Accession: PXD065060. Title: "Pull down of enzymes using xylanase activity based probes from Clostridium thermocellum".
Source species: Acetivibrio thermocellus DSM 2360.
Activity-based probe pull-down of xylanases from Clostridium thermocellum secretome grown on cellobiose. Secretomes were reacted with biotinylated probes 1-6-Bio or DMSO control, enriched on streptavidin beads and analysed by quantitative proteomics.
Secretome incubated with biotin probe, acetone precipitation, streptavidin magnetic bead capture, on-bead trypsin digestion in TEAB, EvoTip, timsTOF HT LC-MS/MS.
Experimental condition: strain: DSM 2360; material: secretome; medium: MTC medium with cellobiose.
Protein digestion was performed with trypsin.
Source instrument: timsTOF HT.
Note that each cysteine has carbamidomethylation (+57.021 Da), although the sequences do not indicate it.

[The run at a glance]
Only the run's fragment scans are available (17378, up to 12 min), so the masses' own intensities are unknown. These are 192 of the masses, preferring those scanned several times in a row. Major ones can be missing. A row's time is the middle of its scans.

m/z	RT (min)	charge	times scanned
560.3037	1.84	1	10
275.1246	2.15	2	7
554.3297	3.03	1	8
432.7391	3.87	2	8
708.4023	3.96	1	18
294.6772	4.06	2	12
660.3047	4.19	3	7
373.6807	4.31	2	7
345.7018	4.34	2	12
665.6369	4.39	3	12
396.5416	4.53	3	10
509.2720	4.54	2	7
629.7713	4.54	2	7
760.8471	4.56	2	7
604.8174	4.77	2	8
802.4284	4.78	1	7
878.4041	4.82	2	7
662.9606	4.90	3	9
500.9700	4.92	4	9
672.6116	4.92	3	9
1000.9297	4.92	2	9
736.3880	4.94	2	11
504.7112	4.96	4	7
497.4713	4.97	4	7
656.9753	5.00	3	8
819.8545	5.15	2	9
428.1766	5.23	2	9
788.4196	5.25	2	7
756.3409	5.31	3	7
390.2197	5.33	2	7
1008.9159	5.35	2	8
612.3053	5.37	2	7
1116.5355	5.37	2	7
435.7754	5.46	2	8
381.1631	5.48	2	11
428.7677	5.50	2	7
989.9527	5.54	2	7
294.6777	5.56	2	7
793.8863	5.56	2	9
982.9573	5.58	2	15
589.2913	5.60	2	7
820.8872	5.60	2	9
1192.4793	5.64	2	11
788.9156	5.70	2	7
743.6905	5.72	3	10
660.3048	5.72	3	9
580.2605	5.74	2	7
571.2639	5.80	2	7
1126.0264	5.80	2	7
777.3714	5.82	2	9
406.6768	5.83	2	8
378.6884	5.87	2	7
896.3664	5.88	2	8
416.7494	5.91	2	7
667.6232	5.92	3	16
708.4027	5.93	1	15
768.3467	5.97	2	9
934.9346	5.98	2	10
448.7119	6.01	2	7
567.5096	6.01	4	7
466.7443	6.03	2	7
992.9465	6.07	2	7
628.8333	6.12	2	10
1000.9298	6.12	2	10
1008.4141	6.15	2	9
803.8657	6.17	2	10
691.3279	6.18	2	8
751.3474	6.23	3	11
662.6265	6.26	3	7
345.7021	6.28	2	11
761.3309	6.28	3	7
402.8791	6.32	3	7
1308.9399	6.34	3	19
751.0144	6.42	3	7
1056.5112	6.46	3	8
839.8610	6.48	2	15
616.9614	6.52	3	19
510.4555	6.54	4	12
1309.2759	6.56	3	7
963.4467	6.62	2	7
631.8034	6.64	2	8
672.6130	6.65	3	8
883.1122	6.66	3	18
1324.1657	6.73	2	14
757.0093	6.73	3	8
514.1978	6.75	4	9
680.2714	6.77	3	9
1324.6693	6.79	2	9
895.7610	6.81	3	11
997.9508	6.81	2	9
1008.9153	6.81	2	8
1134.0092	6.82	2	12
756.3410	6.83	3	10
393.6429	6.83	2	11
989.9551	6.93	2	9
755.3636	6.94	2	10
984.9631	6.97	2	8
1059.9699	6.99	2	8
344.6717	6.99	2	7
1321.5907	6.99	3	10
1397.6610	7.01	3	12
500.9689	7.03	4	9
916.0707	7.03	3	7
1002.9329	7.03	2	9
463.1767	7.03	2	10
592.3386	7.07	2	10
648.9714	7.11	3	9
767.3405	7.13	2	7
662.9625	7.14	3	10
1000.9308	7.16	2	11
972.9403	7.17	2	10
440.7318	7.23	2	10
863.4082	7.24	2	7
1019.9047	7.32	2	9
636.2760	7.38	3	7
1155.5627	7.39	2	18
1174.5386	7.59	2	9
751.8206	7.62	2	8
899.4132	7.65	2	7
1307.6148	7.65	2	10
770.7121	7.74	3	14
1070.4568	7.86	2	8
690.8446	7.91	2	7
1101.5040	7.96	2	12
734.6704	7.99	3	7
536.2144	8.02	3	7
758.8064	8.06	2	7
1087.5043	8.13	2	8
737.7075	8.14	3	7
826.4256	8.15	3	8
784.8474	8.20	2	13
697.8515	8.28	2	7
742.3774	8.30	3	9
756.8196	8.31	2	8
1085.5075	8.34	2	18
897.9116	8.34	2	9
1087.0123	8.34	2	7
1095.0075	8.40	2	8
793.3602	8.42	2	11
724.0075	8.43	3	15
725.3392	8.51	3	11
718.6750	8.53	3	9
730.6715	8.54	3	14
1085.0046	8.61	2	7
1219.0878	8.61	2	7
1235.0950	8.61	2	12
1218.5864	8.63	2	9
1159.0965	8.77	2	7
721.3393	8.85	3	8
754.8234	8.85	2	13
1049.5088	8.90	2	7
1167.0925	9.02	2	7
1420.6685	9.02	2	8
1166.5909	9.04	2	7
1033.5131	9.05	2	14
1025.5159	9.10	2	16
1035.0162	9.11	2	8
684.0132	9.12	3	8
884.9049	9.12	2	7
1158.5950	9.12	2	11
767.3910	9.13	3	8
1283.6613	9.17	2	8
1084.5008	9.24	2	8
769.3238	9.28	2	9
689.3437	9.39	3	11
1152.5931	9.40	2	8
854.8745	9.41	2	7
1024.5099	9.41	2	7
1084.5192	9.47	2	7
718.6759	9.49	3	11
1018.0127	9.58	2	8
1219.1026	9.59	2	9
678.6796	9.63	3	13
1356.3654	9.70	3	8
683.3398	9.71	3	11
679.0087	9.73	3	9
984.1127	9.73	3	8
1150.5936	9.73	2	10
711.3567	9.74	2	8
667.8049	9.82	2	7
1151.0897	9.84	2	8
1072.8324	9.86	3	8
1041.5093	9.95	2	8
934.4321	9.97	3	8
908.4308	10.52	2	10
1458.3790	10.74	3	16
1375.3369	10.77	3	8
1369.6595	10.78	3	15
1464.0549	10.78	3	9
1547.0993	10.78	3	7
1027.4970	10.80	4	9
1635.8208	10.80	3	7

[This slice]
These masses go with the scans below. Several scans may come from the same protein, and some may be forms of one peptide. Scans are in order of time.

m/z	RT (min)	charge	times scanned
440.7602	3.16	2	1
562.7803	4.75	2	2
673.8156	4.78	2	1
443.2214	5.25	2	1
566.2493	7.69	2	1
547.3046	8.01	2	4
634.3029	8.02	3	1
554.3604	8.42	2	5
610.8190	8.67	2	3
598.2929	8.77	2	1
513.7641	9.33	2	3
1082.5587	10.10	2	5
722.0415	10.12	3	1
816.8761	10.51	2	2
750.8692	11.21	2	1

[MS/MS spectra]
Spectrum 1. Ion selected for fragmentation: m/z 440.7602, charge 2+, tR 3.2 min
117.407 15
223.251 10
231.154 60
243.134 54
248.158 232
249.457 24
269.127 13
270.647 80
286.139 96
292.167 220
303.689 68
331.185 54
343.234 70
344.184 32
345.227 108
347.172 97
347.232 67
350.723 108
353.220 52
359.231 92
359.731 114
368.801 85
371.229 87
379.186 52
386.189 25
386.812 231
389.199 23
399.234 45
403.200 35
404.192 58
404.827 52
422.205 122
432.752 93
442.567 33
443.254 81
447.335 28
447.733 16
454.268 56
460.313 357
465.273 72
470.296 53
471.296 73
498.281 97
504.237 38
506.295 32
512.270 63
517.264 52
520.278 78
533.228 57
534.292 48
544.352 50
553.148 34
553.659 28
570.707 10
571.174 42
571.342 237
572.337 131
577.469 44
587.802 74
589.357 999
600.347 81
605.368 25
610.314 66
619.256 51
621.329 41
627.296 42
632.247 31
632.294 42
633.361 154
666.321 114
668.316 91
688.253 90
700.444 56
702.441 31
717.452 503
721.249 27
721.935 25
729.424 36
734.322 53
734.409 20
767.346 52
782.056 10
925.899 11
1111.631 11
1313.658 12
Leading candidate: YKELVTK
ID confidence: high, 99%
Peaks accounted for: y5 (589.36), y6 (717.45), y4 (460.31), y5-H2O (571.34), y2 (248.16), b2 (292.17), b5 (633.36), y6++ (359.23), internal-KEL (371.23), internal-ELVT (443.25), y3 (347.23), internal-EL (243.13), internal-KELV (470.30), b4-NH3 (517.26), internal-KEL-H2O (353.22), b4 (534.29), b3-H2O (403.20), a4 (506.30), a5 (605.37), b6 (734.41)

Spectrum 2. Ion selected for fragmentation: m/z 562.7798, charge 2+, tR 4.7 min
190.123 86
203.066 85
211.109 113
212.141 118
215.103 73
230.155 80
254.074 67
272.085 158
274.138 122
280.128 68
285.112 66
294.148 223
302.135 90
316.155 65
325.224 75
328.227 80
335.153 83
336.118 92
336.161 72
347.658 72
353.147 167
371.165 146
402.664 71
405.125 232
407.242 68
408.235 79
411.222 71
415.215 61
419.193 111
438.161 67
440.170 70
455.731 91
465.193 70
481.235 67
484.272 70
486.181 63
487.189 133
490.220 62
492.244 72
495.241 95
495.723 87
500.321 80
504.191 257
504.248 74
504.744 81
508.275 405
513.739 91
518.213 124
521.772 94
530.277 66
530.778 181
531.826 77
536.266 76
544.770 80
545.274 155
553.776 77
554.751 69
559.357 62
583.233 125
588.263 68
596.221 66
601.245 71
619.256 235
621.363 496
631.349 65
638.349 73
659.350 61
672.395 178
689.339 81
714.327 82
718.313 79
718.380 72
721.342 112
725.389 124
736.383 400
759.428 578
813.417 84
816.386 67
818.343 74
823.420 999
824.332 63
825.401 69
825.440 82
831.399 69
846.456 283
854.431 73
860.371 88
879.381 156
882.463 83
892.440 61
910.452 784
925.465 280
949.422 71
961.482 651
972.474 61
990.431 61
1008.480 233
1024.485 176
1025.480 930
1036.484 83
Leading candidate: VN[Deamidated]SSDLTLM[Oxidation]K
ID confidence: high, 99%
Peaks accounted for: y7 (823.42), y9 (1025.48), y8 (910.45), y9-CH4SO (961.48), y5 (621.36), y4 (508.28), y6 (736.38), y8-CH4SO (846.46), b5 (504.19), internal-N[Deamidated]SSD (405.13), y2 (294.15), precursor-CH4SO++ (530.78), y6-CH4SO (672.40), a3 (274.14), y8++ (455.73), b3 (302.14), b7 (718.31), precursor-H2O++ (553.78), y9-H2O++ (504.25), b2 (215.10), y6-H2O (718.38), b8 (831.40), b3-NH3 (285.11), b5-H2O (486.18), y8-H2O (892.44)

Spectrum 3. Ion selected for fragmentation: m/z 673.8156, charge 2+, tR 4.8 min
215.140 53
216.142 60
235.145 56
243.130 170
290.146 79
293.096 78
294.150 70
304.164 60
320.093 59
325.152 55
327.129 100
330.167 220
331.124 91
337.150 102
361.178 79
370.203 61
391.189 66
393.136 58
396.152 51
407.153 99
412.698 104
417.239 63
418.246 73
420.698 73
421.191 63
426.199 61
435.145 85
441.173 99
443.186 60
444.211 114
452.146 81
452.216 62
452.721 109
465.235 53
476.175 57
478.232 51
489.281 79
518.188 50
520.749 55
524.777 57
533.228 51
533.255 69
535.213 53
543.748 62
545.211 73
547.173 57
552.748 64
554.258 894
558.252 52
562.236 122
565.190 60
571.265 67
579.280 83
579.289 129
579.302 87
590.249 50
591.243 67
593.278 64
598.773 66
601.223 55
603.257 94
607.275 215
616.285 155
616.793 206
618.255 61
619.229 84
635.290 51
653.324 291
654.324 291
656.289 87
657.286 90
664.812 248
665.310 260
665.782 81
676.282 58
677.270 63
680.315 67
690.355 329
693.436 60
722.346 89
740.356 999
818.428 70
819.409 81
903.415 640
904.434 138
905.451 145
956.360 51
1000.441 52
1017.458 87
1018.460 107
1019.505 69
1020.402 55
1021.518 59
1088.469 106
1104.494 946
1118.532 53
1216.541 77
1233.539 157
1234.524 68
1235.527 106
Leading candidate: IESNYSVYTDR
ID confidence: high, 99%
Peaks accounted for: y6 (740.36), y9 (1104.49), y4 (554.26), y7 (903.42), y5 (653.32), precursor-NH3++ (665.31), precursor-H2O++ (664.81), b3 (330.17), b5 (607.28), b2 (243.13), y10 (1233.54), b4 (444.21), y8 isotope (1018.46), internal-ESN (331.12), y6-H2O (722.35), y8 (1017.46), a5 (579.28), y2 (290.15), y3 (391.19), y9++ (552.75), b6-NH3 (677.27), y9-H2O++ (543.75), y7++ (452.22), b4-H2O (426.20), b6-H2O (676.28), a2 (215.14), y8-NH3 (1000.44), b5-NH3 (590.25)

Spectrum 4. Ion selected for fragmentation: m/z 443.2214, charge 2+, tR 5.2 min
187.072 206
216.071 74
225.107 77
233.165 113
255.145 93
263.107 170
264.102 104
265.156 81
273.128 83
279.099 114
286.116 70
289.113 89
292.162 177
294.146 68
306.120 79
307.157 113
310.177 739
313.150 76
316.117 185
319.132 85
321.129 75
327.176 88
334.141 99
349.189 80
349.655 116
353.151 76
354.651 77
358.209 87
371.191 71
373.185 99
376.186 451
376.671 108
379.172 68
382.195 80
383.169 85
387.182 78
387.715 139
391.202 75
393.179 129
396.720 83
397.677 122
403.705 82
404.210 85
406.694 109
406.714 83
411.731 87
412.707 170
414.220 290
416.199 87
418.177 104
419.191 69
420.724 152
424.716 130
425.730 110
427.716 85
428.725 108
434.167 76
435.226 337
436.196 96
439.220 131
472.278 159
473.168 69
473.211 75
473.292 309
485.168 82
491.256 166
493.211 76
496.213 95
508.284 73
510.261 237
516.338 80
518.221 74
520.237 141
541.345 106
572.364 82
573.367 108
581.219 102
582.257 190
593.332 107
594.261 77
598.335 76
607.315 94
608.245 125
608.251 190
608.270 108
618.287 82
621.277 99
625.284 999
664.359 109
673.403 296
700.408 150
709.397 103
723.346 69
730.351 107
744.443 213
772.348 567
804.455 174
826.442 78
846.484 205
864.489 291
Leading candidate: LFDAEYK
ID confidence: fairly high, 95%
Peaks accounted for: y5 (625.28), y2 (310.18), y6 (772.35), b3 (376.19), y4 (510.26), y5-NH3 (608.25), internal-DAE (316.12), y3 (439.22), a2 (233.17), internal-FDA (334.14), y5++ (313.15)

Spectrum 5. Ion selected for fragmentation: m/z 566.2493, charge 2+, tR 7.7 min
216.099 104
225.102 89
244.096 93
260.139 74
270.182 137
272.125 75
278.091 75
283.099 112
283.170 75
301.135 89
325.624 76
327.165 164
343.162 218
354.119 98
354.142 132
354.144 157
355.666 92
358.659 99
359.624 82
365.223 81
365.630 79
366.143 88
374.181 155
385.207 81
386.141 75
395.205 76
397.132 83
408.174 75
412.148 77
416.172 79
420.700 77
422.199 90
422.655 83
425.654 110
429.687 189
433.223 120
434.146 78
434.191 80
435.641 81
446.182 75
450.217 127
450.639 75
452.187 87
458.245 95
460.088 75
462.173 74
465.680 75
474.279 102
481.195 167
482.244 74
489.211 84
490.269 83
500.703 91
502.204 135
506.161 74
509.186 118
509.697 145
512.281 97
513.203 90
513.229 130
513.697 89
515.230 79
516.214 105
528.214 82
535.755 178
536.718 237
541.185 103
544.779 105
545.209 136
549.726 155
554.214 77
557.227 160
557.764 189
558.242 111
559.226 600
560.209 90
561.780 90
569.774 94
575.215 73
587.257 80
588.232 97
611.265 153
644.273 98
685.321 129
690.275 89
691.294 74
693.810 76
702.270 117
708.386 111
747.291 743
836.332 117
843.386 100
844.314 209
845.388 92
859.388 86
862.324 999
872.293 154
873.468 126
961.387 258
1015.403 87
Leading candidate: GLVDGMGMQSH
ID confidence: high, 99%
Peaks accounted for: y8 (862.32), y7 (747.29), y5 (559.23), y9 (961.39), y8-H2O (844.31), y9++ (481.20), b3 (270.18), y4 (502.20), y3-NH3 (354.14), y2-H2O (225.10), y6 (690.28), y8-H2O++ (422.66), b4 (385.21), y7-NH3++ (365.63), internal-VDG (272.13)

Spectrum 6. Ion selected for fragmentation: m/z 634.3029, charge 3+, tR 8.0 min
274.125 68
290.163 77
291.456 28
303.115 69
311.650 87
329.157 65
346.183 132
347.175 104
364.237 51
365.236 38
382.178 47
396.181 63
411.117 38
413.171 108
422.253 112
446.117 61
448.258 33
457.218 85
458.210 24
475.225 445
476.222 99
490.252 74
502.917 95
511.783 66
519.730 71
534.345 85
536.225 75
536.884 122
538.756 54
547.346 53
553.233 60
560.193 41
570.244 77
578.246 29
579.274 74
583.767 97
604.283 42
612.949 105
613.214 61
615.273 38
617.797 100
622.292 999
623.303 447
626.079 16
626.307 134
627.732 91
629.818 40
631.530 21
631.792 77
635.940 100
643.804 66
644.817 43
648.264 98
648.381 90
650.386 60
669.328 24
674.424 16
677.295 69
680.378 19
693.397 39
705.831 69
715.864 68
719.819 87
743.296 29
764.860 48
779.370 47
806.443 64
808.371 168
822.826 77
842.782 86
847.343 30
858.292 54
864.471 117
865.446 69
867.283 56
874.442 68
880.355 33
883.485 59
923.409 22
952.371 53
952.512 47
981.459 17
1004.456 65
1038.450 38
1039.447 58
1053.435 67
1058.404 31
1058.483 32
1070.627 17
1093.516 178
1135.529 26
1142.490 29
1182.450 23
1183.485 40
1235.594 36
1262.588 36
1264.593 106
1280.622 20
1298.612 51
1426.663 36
Leading candidate: LLHGIGGSENDWFEGGGR
ID confidence: high, 99%
Peaks accounted for: y6 (622.29), y5 (475.23), b11 (1093.52), y7 (808.37), y4 (346.18), b9 (864.47), b7 (648.38), y6++ (311.65), y5-H2O (457.22), b5 (534.35), b12-NH3++ (631.79), y4-NH3 (329.16), y7-NH3++ (396.18), b11-NH3++ (538.76), b3 (364.24), y6-H2O (604.28), b12-NH3 (1262.59), b13 (1426.66), y8 (923.41)

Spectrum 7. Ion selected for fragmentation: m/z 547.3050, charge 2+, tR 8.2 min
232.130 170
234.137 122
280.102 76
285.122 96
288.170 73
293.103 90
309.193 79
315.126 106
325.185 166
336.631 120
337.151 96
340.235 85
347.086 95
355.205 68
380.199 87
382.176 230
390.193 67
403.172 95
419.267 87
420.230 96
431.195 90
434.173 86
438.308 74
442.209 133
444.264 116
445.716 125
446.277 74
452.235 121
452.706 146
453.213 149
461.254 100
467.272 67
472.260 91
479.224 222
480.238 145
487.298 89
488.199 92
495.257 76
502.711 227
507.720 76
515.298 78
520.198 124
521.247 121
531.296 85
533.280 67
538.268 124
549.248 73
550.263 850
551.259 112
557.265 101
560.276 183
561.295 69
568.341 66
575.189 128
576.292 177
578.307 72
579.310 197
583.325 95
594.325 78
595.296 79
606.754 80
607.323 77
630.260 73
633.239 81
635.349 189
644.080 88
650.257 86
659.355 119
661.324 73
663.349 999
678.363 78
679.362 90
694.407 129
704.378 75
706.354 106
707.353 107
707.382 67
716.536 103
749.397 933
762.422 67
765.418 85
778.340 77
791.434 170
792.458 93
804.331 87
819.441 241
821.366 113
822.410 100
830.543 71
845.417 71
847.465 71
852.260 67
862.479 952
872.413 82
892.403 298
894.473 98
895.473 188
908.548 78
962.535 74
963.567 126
Leading candidate: AKPAFYAIVN
ID confidence: fairly high, 95%
Peaks accounted for: b8 (862.48), b7 (749.40), y5 (579.31), y2 (232.13), y8 (894.47), b5 (515.30), b6 (678.36), b6-NH3 (661.32)

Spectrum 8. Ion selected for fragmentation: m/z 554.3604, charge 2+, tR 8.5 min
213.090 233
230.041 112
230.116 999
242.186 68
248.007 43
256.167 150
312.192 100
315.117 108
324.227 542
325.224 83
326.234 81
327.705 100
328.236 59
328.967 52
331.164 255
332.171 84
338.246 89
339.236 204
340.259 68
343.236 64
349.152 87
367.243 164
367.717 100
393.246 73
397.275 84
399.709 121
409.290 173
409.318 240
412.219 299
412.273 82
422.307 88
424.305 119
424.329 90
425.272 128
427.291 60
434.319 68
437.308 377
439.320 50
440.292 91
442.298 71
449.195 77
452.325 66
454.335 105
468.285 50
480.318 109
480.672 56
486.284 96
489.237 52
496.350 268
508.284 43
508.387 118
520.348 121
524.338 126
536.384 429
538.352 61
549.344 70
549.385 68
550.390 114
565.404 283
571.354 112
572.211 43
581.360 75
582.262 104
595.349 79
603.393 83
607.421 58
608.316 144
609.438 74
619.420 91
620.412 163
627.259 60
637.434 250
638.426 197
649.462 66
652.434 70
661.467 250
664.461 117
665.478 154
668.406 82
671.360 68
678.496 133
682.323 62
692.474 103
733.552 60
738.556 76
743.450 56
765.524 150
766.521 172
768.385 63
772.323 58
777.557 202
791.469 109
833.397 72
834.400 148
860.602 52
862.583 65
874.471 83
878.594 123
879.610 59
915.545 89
Leading candidate: IKPLIIVTPN
ID confidence: high, 99%
Peaks accounted for: y2 (230.12), internal-PLI (324.23), internal-PLIIV (536.38), y4-H2O (412.22), b5 (565.40), y3 (331.16), b6-NH3 (661.47), y2-NH3 (213.09), b3 (339.24), b7 (777.56), b6 (678.50), b8 (878.59), a4 (424.33), b2 (242.19), b4-H2O (434.32), internal-LII (340.26), b4 (452.33), internal-IIVT (427.29), b8-H2O (860.60)

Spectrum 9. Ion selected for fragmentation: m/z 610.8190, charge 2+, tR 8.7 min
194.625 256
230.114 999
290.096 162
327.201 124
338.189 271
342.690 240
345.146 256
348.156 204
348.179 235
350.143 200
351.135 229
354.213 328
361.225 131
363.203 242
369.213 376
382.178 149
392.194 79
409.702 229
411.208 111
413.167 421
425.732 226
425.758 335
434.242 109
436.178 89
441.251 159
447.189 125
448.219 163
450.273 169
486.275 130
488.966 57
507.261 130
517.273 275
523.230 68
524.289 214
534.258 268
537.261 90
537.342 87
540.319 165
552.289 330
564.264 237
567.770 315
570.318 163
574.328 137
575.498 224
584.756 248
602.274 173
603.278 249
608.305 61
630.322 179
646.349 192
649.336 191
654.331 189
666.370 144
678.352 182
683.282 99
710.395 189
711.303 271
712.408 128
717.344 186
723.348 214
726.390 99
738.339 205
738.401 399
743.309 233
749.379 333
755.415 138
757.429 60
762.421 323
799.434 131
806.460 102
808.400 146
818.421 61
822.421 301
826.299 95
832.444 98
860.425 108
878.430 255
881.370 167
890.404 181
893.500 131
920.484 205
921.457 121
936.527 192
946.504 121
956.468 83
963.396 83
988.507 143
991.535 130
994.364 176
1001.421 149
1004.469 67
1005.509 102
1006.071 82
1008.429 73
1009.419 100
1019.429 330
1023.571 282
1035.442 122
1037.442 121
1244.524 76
Leading candidate: FAYIGPISAAPN
ID confidence: medium, 75%
Peaks accounted for: y2 (230.11), b5 (552.29), b7 (762.42), y9-NH3 (822.42), a5 (524.29), b9 (920.48), b6 (649.34), b3 (382.18), b10 (991.54), y8 (726.39)

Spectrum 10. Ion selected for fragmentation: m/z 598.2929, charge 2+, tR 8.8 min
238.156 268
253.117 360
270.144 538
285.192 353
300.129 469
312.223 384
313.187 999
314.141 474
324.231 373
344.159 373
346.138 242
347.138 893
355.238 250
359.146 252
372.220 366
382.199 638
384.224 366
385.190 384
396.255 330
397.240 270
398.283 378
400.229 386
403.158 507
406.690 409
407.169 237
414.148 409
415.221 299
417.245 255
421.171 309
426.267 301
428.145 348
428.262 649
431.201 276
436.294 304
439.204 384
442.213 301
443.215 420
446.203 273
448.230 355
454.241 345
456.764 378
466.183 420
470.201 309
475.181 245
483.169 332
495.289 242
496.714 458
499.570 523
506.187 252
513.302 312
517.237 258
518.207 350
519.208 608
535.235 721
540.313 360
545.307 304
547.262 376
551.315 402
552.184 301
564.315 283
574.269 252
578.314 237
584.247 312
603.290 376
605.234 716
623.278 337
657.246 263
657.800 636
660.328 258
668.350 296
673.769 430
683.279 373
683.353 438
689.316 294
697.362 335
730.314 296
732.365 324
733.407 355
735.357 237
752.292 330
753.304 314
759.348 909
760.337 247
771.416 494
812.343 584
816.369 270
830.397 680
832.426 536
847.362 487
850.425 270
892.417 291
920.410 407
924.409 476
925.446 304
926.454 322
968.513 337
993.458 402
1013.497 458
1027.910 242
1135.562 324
Leading candidate: AIAGLSMGGGQSF
ID confidence: low, 60%
Peaks accounted for: b4 (313.19), b8-H2O (683.35), y7 (683.28), y2 (253.12), a4 (285.19), b11-H2O isotope (926.45), b6 (513.30), y4-NH3 (421.17), b11-H2O (925.45), b5 (426.27), b3-H2O (238.16), b6-H2O (495.29)

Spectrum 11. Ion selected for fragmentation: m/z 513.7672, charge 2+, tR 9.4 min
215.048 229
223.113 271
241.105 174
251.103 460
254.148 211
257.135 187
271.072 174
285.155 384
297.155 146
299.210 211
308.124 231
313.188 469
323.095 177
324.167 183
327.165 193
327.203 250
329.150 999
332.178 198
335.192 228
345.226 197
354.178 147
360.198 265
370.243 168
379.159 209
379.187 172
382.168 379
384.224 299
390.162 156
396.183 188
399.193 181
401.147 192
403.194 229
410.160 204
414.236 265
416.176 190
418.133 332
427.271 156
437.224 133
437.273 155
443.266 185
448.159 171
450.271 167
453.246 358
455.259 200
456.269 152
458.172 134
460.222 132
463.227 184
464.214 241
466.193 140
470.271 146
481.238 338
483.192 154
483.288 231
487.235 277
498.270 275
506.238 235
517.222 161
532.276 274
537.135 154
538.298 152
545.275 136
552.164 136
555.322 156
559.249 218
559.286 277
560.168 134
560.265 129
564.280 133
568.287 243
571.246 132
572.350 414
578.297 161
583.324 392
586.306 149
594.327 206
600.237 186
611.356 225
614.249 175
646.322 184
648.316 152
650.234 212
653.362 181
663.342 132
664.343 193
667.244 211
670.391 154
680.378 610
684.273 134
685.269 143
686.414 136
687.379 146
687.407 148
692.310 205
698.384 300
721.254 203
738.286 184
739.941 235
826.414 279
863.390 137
Leading candidate: GQVVNISYF
ID confidence: fairly high, 95%
Peaks accounted for: y2 (329.15), b7-H2O (680.38), b3 (285.16), b5-NH3 (481.24), b7 (698.38), b4 (384.22), b5 (498.27), b6 (611.36), b6-NH3 (594.33), y3 (416.18), a7 (670.39), a5 (470.27)

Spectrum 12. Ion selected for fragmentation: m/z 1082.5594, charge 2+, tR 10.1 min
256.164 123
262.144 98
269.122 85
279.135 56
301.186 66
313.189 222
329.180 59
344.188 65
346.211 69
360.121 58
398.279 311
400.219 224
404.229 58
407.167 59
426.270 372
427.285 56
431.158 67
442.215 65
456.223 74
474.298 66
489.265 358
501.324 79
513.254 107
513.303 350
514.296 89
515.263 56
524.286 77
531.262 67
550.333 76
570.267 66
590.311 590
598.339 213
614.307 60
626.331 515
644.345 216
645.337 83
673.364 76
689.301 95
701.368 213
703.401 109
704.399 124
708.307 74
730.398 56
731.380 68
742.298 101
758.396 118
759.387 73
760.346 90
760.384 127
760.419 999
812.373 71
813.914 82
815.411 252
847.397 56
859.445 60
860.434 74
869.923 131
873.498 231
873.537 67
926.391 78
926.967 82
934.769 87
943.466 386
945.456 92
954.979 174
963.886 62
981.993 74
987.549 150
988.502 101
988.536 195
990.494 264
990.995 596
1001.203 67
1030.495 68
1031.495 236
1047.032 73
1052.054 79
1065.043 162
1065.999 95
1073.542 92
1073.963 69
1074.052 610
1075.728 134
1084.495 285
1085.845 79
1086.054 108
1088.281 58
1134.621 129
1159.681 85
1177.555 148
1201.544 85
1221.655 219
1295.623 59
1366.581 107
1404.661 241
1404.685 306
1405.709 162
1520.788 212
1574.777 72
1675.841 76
Leading candidate: AIAGLSMGGGQSFNIGLTNLDK
ID confidence: high, 99%
Peaks accounted for: y7 (760.42), precursor-NH3++ (1074.05), y20++ isotope (991.00), y5 (590.31), b7-H2O (626.33), b11 (943.47), b5 (426.27), y4 (489.27), b6 (513.30), a5 (398.28), b15 (1404.69), y20++ (990.49), b10 (815.41), y8 (873.50), b4 (313.19), y11 (1221.66), b7 (644.35), b8 (701.37), y15 (1520.79), y19++ (954.98), y9 (987.55), b13 (1177.56), y17++ (869.92), y10 (1134.62), b3 (256.16), b9 (758.40), y6 (703.40), y2 (262.14), precursor-H2O++ (1073.54), b18 (1675.84), y20-NH3++ (981.99), y21++ (1047.03), b17 (1574.78), b12 (1030.50), internal-LTN (329.18)

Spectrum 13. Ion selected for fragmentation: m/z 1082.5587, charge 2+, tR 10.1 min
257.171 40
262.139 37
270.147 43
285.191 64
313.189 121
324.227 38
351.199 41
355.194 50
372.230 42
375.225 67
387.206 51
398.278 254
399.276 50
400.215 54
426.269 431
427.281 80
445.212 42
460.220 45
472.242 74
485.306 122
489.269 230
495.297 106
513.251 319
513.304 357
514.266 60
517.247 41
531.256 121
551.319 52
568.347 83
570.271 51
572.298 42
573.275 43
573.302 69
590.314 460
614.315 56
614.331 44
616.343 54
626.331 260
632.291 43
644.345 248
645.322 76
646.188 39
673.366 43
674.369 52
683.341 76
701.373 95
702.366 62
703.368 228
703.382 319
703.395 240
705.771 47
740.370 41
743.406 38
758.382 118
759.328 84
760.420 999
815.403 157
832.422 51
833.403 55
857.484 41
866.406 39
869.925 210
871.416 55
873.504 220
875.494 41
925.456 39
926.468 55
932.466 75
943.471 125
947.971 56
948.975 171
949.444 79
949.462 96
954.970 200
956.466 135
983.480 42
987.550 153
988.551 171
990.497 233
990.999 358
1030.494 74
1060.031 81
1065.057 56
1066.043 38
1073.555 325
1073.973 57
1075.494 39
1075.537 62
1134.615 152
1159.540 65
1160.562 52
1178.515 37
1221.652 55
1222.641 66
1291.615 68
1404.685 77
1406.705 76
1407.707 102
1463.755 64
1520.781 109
The same precursor as scan 12 and at about the same time. Shared peaks include scan 12's y8, y9, y10, y11, y15, y17++, y19++ and y20++.
Leading candidate: AIAGLSMGGGQSFNIGLTNLDK
ID confidence: high, 99%
Peaks accounted for: y7 (760.42), y5 (590.31), b5 (426.27), y20++ isotope (991.00), b6 (513.30), precursor-H2O++ (1073.56), b7-H2O (626.33), a5 (398.28), b7 (644.35), y6 (703.40), y20++ (990.50), y4 (489.27), y8 (873.50), y17++ (869.93), y19++ (954.97), y9 isotope (988.55), b10 (815.40), y9 (987.55), y10 (1134.62), b11 (943.47), a6 (485.31), b4 (313.19), b9 (758.38), y15 (1520.78), b6-H2O (495.30), y13 isotope (1407.71), b8 (701.37), b15 (1404.69), y13 (1406.71), b8-H2O (683.34), y4-NH3 (472.24), b12 (1030.49), b14 (1291.62), y3 (375.23), b13-H2O (1159.54), a4 (285.19), y14 (1463.76), y18++ (926.47), y11 (1221.65), b13-NH3 (1160.56), a8 (673.37), y5-H2O (572.30), b9-H2O (740.37), b11-H2O (925.46), y7-NH3 (743.41), y2 (262.14)

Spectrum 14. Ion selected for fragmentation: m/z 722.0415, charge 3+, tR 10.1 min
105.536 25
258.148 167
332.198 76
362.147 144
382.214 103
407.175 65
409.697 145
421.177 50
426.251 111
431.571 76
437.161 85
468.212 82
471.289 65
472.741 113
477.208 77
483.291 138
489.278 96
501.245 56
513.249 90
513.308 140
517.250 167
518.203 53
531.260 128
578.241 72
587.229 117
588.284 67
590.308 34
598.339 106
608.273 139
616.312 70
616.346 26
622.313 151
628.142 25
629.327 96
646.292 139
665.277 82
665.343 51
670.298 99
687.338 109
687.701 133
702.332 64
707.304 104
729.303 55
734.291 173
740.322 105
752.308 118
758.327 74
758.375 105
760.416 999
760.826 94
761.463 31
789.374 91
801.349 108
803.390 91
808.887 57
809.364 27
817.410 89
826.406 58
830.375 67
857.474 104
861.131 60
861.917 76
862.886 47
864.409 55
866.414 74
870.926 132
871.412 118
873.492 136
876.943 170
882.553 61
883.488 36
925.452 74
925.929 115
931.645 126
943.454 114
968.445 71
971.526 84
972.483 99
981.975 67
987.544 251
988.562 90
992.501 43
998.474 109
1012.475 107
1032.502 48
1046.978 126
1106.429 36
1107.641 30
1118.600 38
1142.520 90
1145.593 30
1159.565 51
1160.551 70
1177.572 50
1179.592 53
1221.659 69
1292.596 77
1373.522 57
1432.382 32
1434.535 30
The same neutral mass as scan 13, at another charge and at about the same time. Shared peaks include that scan's b6, b9, b11, y5, y7, y8, y9 and y11.
Leading candidate: AIAGLSMGGGQSFNIGLTNLDK
ID confidence: fairly high, 90%
Peaks accounted for: y7 (760.42), y9 (987.54), b6 (513.31), y8 (873.49), b11 (943.45), b12-H2O (1012.48), b9 (758.38), y16-H2O++ (817.41), internal-QSFN (477.21), b11-H2O (925.45), b13-NH3 (1160.55), y11 (1221.66), y20-NH3++ (981.98), y16++ (826.41), b13-H2O (1159.57), b13 (1177.57), y5 (590.31)

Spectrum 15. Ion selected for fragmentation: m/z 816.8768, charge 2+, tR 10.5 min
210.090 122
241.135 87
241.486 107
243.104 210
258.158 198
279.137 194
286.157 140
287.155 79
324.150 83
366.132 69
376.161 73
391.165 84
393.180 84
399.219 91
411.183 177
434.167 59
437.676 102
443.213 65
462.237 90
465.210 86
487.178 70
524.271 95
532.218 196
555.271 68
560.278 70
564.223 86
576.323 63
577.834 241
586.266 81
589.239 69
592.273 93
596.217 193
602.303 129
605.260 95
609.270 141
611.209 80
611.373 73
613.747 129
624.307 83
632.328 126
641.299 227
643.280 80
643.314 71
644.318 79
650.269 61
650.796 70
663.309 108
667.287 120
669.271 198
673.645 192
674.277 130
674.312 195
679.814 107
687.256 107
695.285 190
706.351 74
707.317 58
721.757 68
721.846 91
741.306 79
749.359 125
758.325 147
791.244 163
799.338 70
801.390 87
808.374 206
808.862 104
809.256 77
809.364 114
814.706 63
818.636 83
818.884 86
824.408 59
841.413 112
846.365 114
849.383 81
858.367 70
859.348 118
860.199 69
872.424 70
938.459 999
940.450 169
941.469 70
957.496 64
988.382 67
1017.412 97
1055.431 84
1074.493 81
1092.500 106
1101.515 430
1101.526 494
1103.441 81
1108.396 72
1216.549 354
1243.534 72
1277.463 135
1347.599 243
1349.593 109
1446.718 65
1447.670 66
Leading candidate: WVMDYPSISMFEK
ID confidence: high, 98%
Peaks accounted for: y8 (938.46), y9 (1101.53), y10 (1216.55), y11 (1347.60), y5 (641.30), precursor-NH3++ (808.37), a2 (258.16), b4 (532.22), y11++ (674.31), b5 (695.29), b2 (286.16), a5 (667.29), y7 (841.41)

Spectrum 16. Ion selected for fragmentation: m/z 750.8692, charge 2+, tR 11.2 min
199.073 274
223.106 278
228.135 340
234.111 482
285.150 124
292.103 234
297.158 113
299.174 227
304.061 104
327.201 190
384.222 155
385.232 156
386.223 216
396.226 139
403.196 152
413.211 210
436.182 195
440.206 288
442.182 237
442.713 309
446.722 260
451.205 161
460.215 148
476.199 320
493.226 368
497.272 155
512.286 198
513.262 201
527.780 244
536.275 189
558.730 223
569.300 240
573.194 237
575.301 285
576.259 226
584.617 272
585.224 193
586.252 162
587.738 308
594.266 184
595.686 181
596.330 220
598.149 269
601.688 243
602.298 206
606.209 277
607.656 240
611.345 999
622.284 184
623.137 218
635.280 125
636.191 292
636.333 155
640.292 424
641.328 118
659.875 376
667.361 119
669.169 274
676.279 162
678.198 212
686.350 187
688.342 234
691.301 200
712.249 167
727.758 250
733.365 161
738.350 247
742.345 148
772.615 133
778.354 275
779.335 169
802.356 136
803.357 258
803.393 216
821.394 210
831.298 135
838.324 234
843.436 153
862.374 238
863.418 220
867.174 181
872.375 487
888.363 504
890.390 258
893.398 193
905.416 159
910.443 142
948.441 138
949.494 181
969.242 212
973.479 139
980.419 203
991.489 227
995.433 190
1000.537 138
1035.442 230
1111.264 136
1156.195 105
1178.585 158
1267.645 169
Against scan 11, this peptide measures about 474.20 Da heavier. The peaks in common include scan 11's b4 and b6. Shifted by that mass: that scan's y2 to 803.36 (y7 here), y3 to 890.39 (y8 here).
Leading candidate: GQVVNISYFSTATN
ID confidence: fairly high, 85%
Peaks accounted for: b6 (611.35), y8-H2O (872.38), y2 (234.11), y6 (640.29), y5 (493.23), y5-NH3 (476.20), y7 (803.36), y8 (890.39), b9-NH3 (991.49), internal-QVV (327.20), y6-H2O (622.28), b12 (1267.65), b11-H2O (1178.59), b4 (384.22), b8-H2O (843.44), precursor-NH3++ (742.35)

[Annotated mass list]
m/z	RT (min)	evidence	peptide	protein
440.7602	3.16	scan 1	YKELVTK	Beta-xylanase (A3DGI0)
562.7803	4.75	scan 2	VN[Deamidated]SSDLTLM[Oxidation]K	Beta-xylanase (A3DGI0)
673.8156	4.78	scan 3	IESNYSVYTDR	xynZ
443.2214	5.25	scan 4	LFDAEYK	Beta-xylanase (A3DGI0)
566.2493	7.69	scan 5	GLVDGMGMQSH	Beta-xylanase (A3DGI0)
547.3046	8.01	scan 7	AKPAFYAIVN	Beta-xylanase (A3DGI0)
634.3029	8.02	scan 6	LLHGIGGSENDWFEGGGR	xynZ
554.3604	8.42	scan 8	IKPLIIVTPN	xynZ
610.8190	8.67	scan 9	FAYIGPISAAPN (uncertain)	xynZ, if the peptide is right
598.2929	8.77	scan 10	AIAGLSMGGGQSF (uncertain)	xynZ, if the peptide is right
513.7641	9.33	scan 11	GQVVNISYF	xynZ
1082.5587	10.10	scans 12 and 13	AIAGLSMGGGQSFNIGLTNLDK	xynZ
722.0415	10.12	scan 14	AIAGLSMGGGQSFNIGLTNLDK	xynZ
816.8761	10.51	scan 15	WVMDYPSISMFEK	Beta-xylanase (A3DGI0)
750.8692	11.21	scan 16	GQVVNISYFSTATN	xynZ

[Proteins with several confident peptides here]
- Scans 1, 2, 4, 5, 7 and 15: 6 peptides of Beta-xylanase (Cthe_1838, A3DGI0). These scans cover residues 430-453, 489-495, 527-543 and 567-576 of its 619 residues.
- Scans 3, 6, 8, 11, 12, 13, 14 and 16: 6 peptides of Endo-1,4-beta-xylanase Z (xynZ, P10478). These scans cover residues 49-62, 86-103, 117-126, 153-163 and 167-188 of its 837 residues. Scans 9 and 10 may belong here too.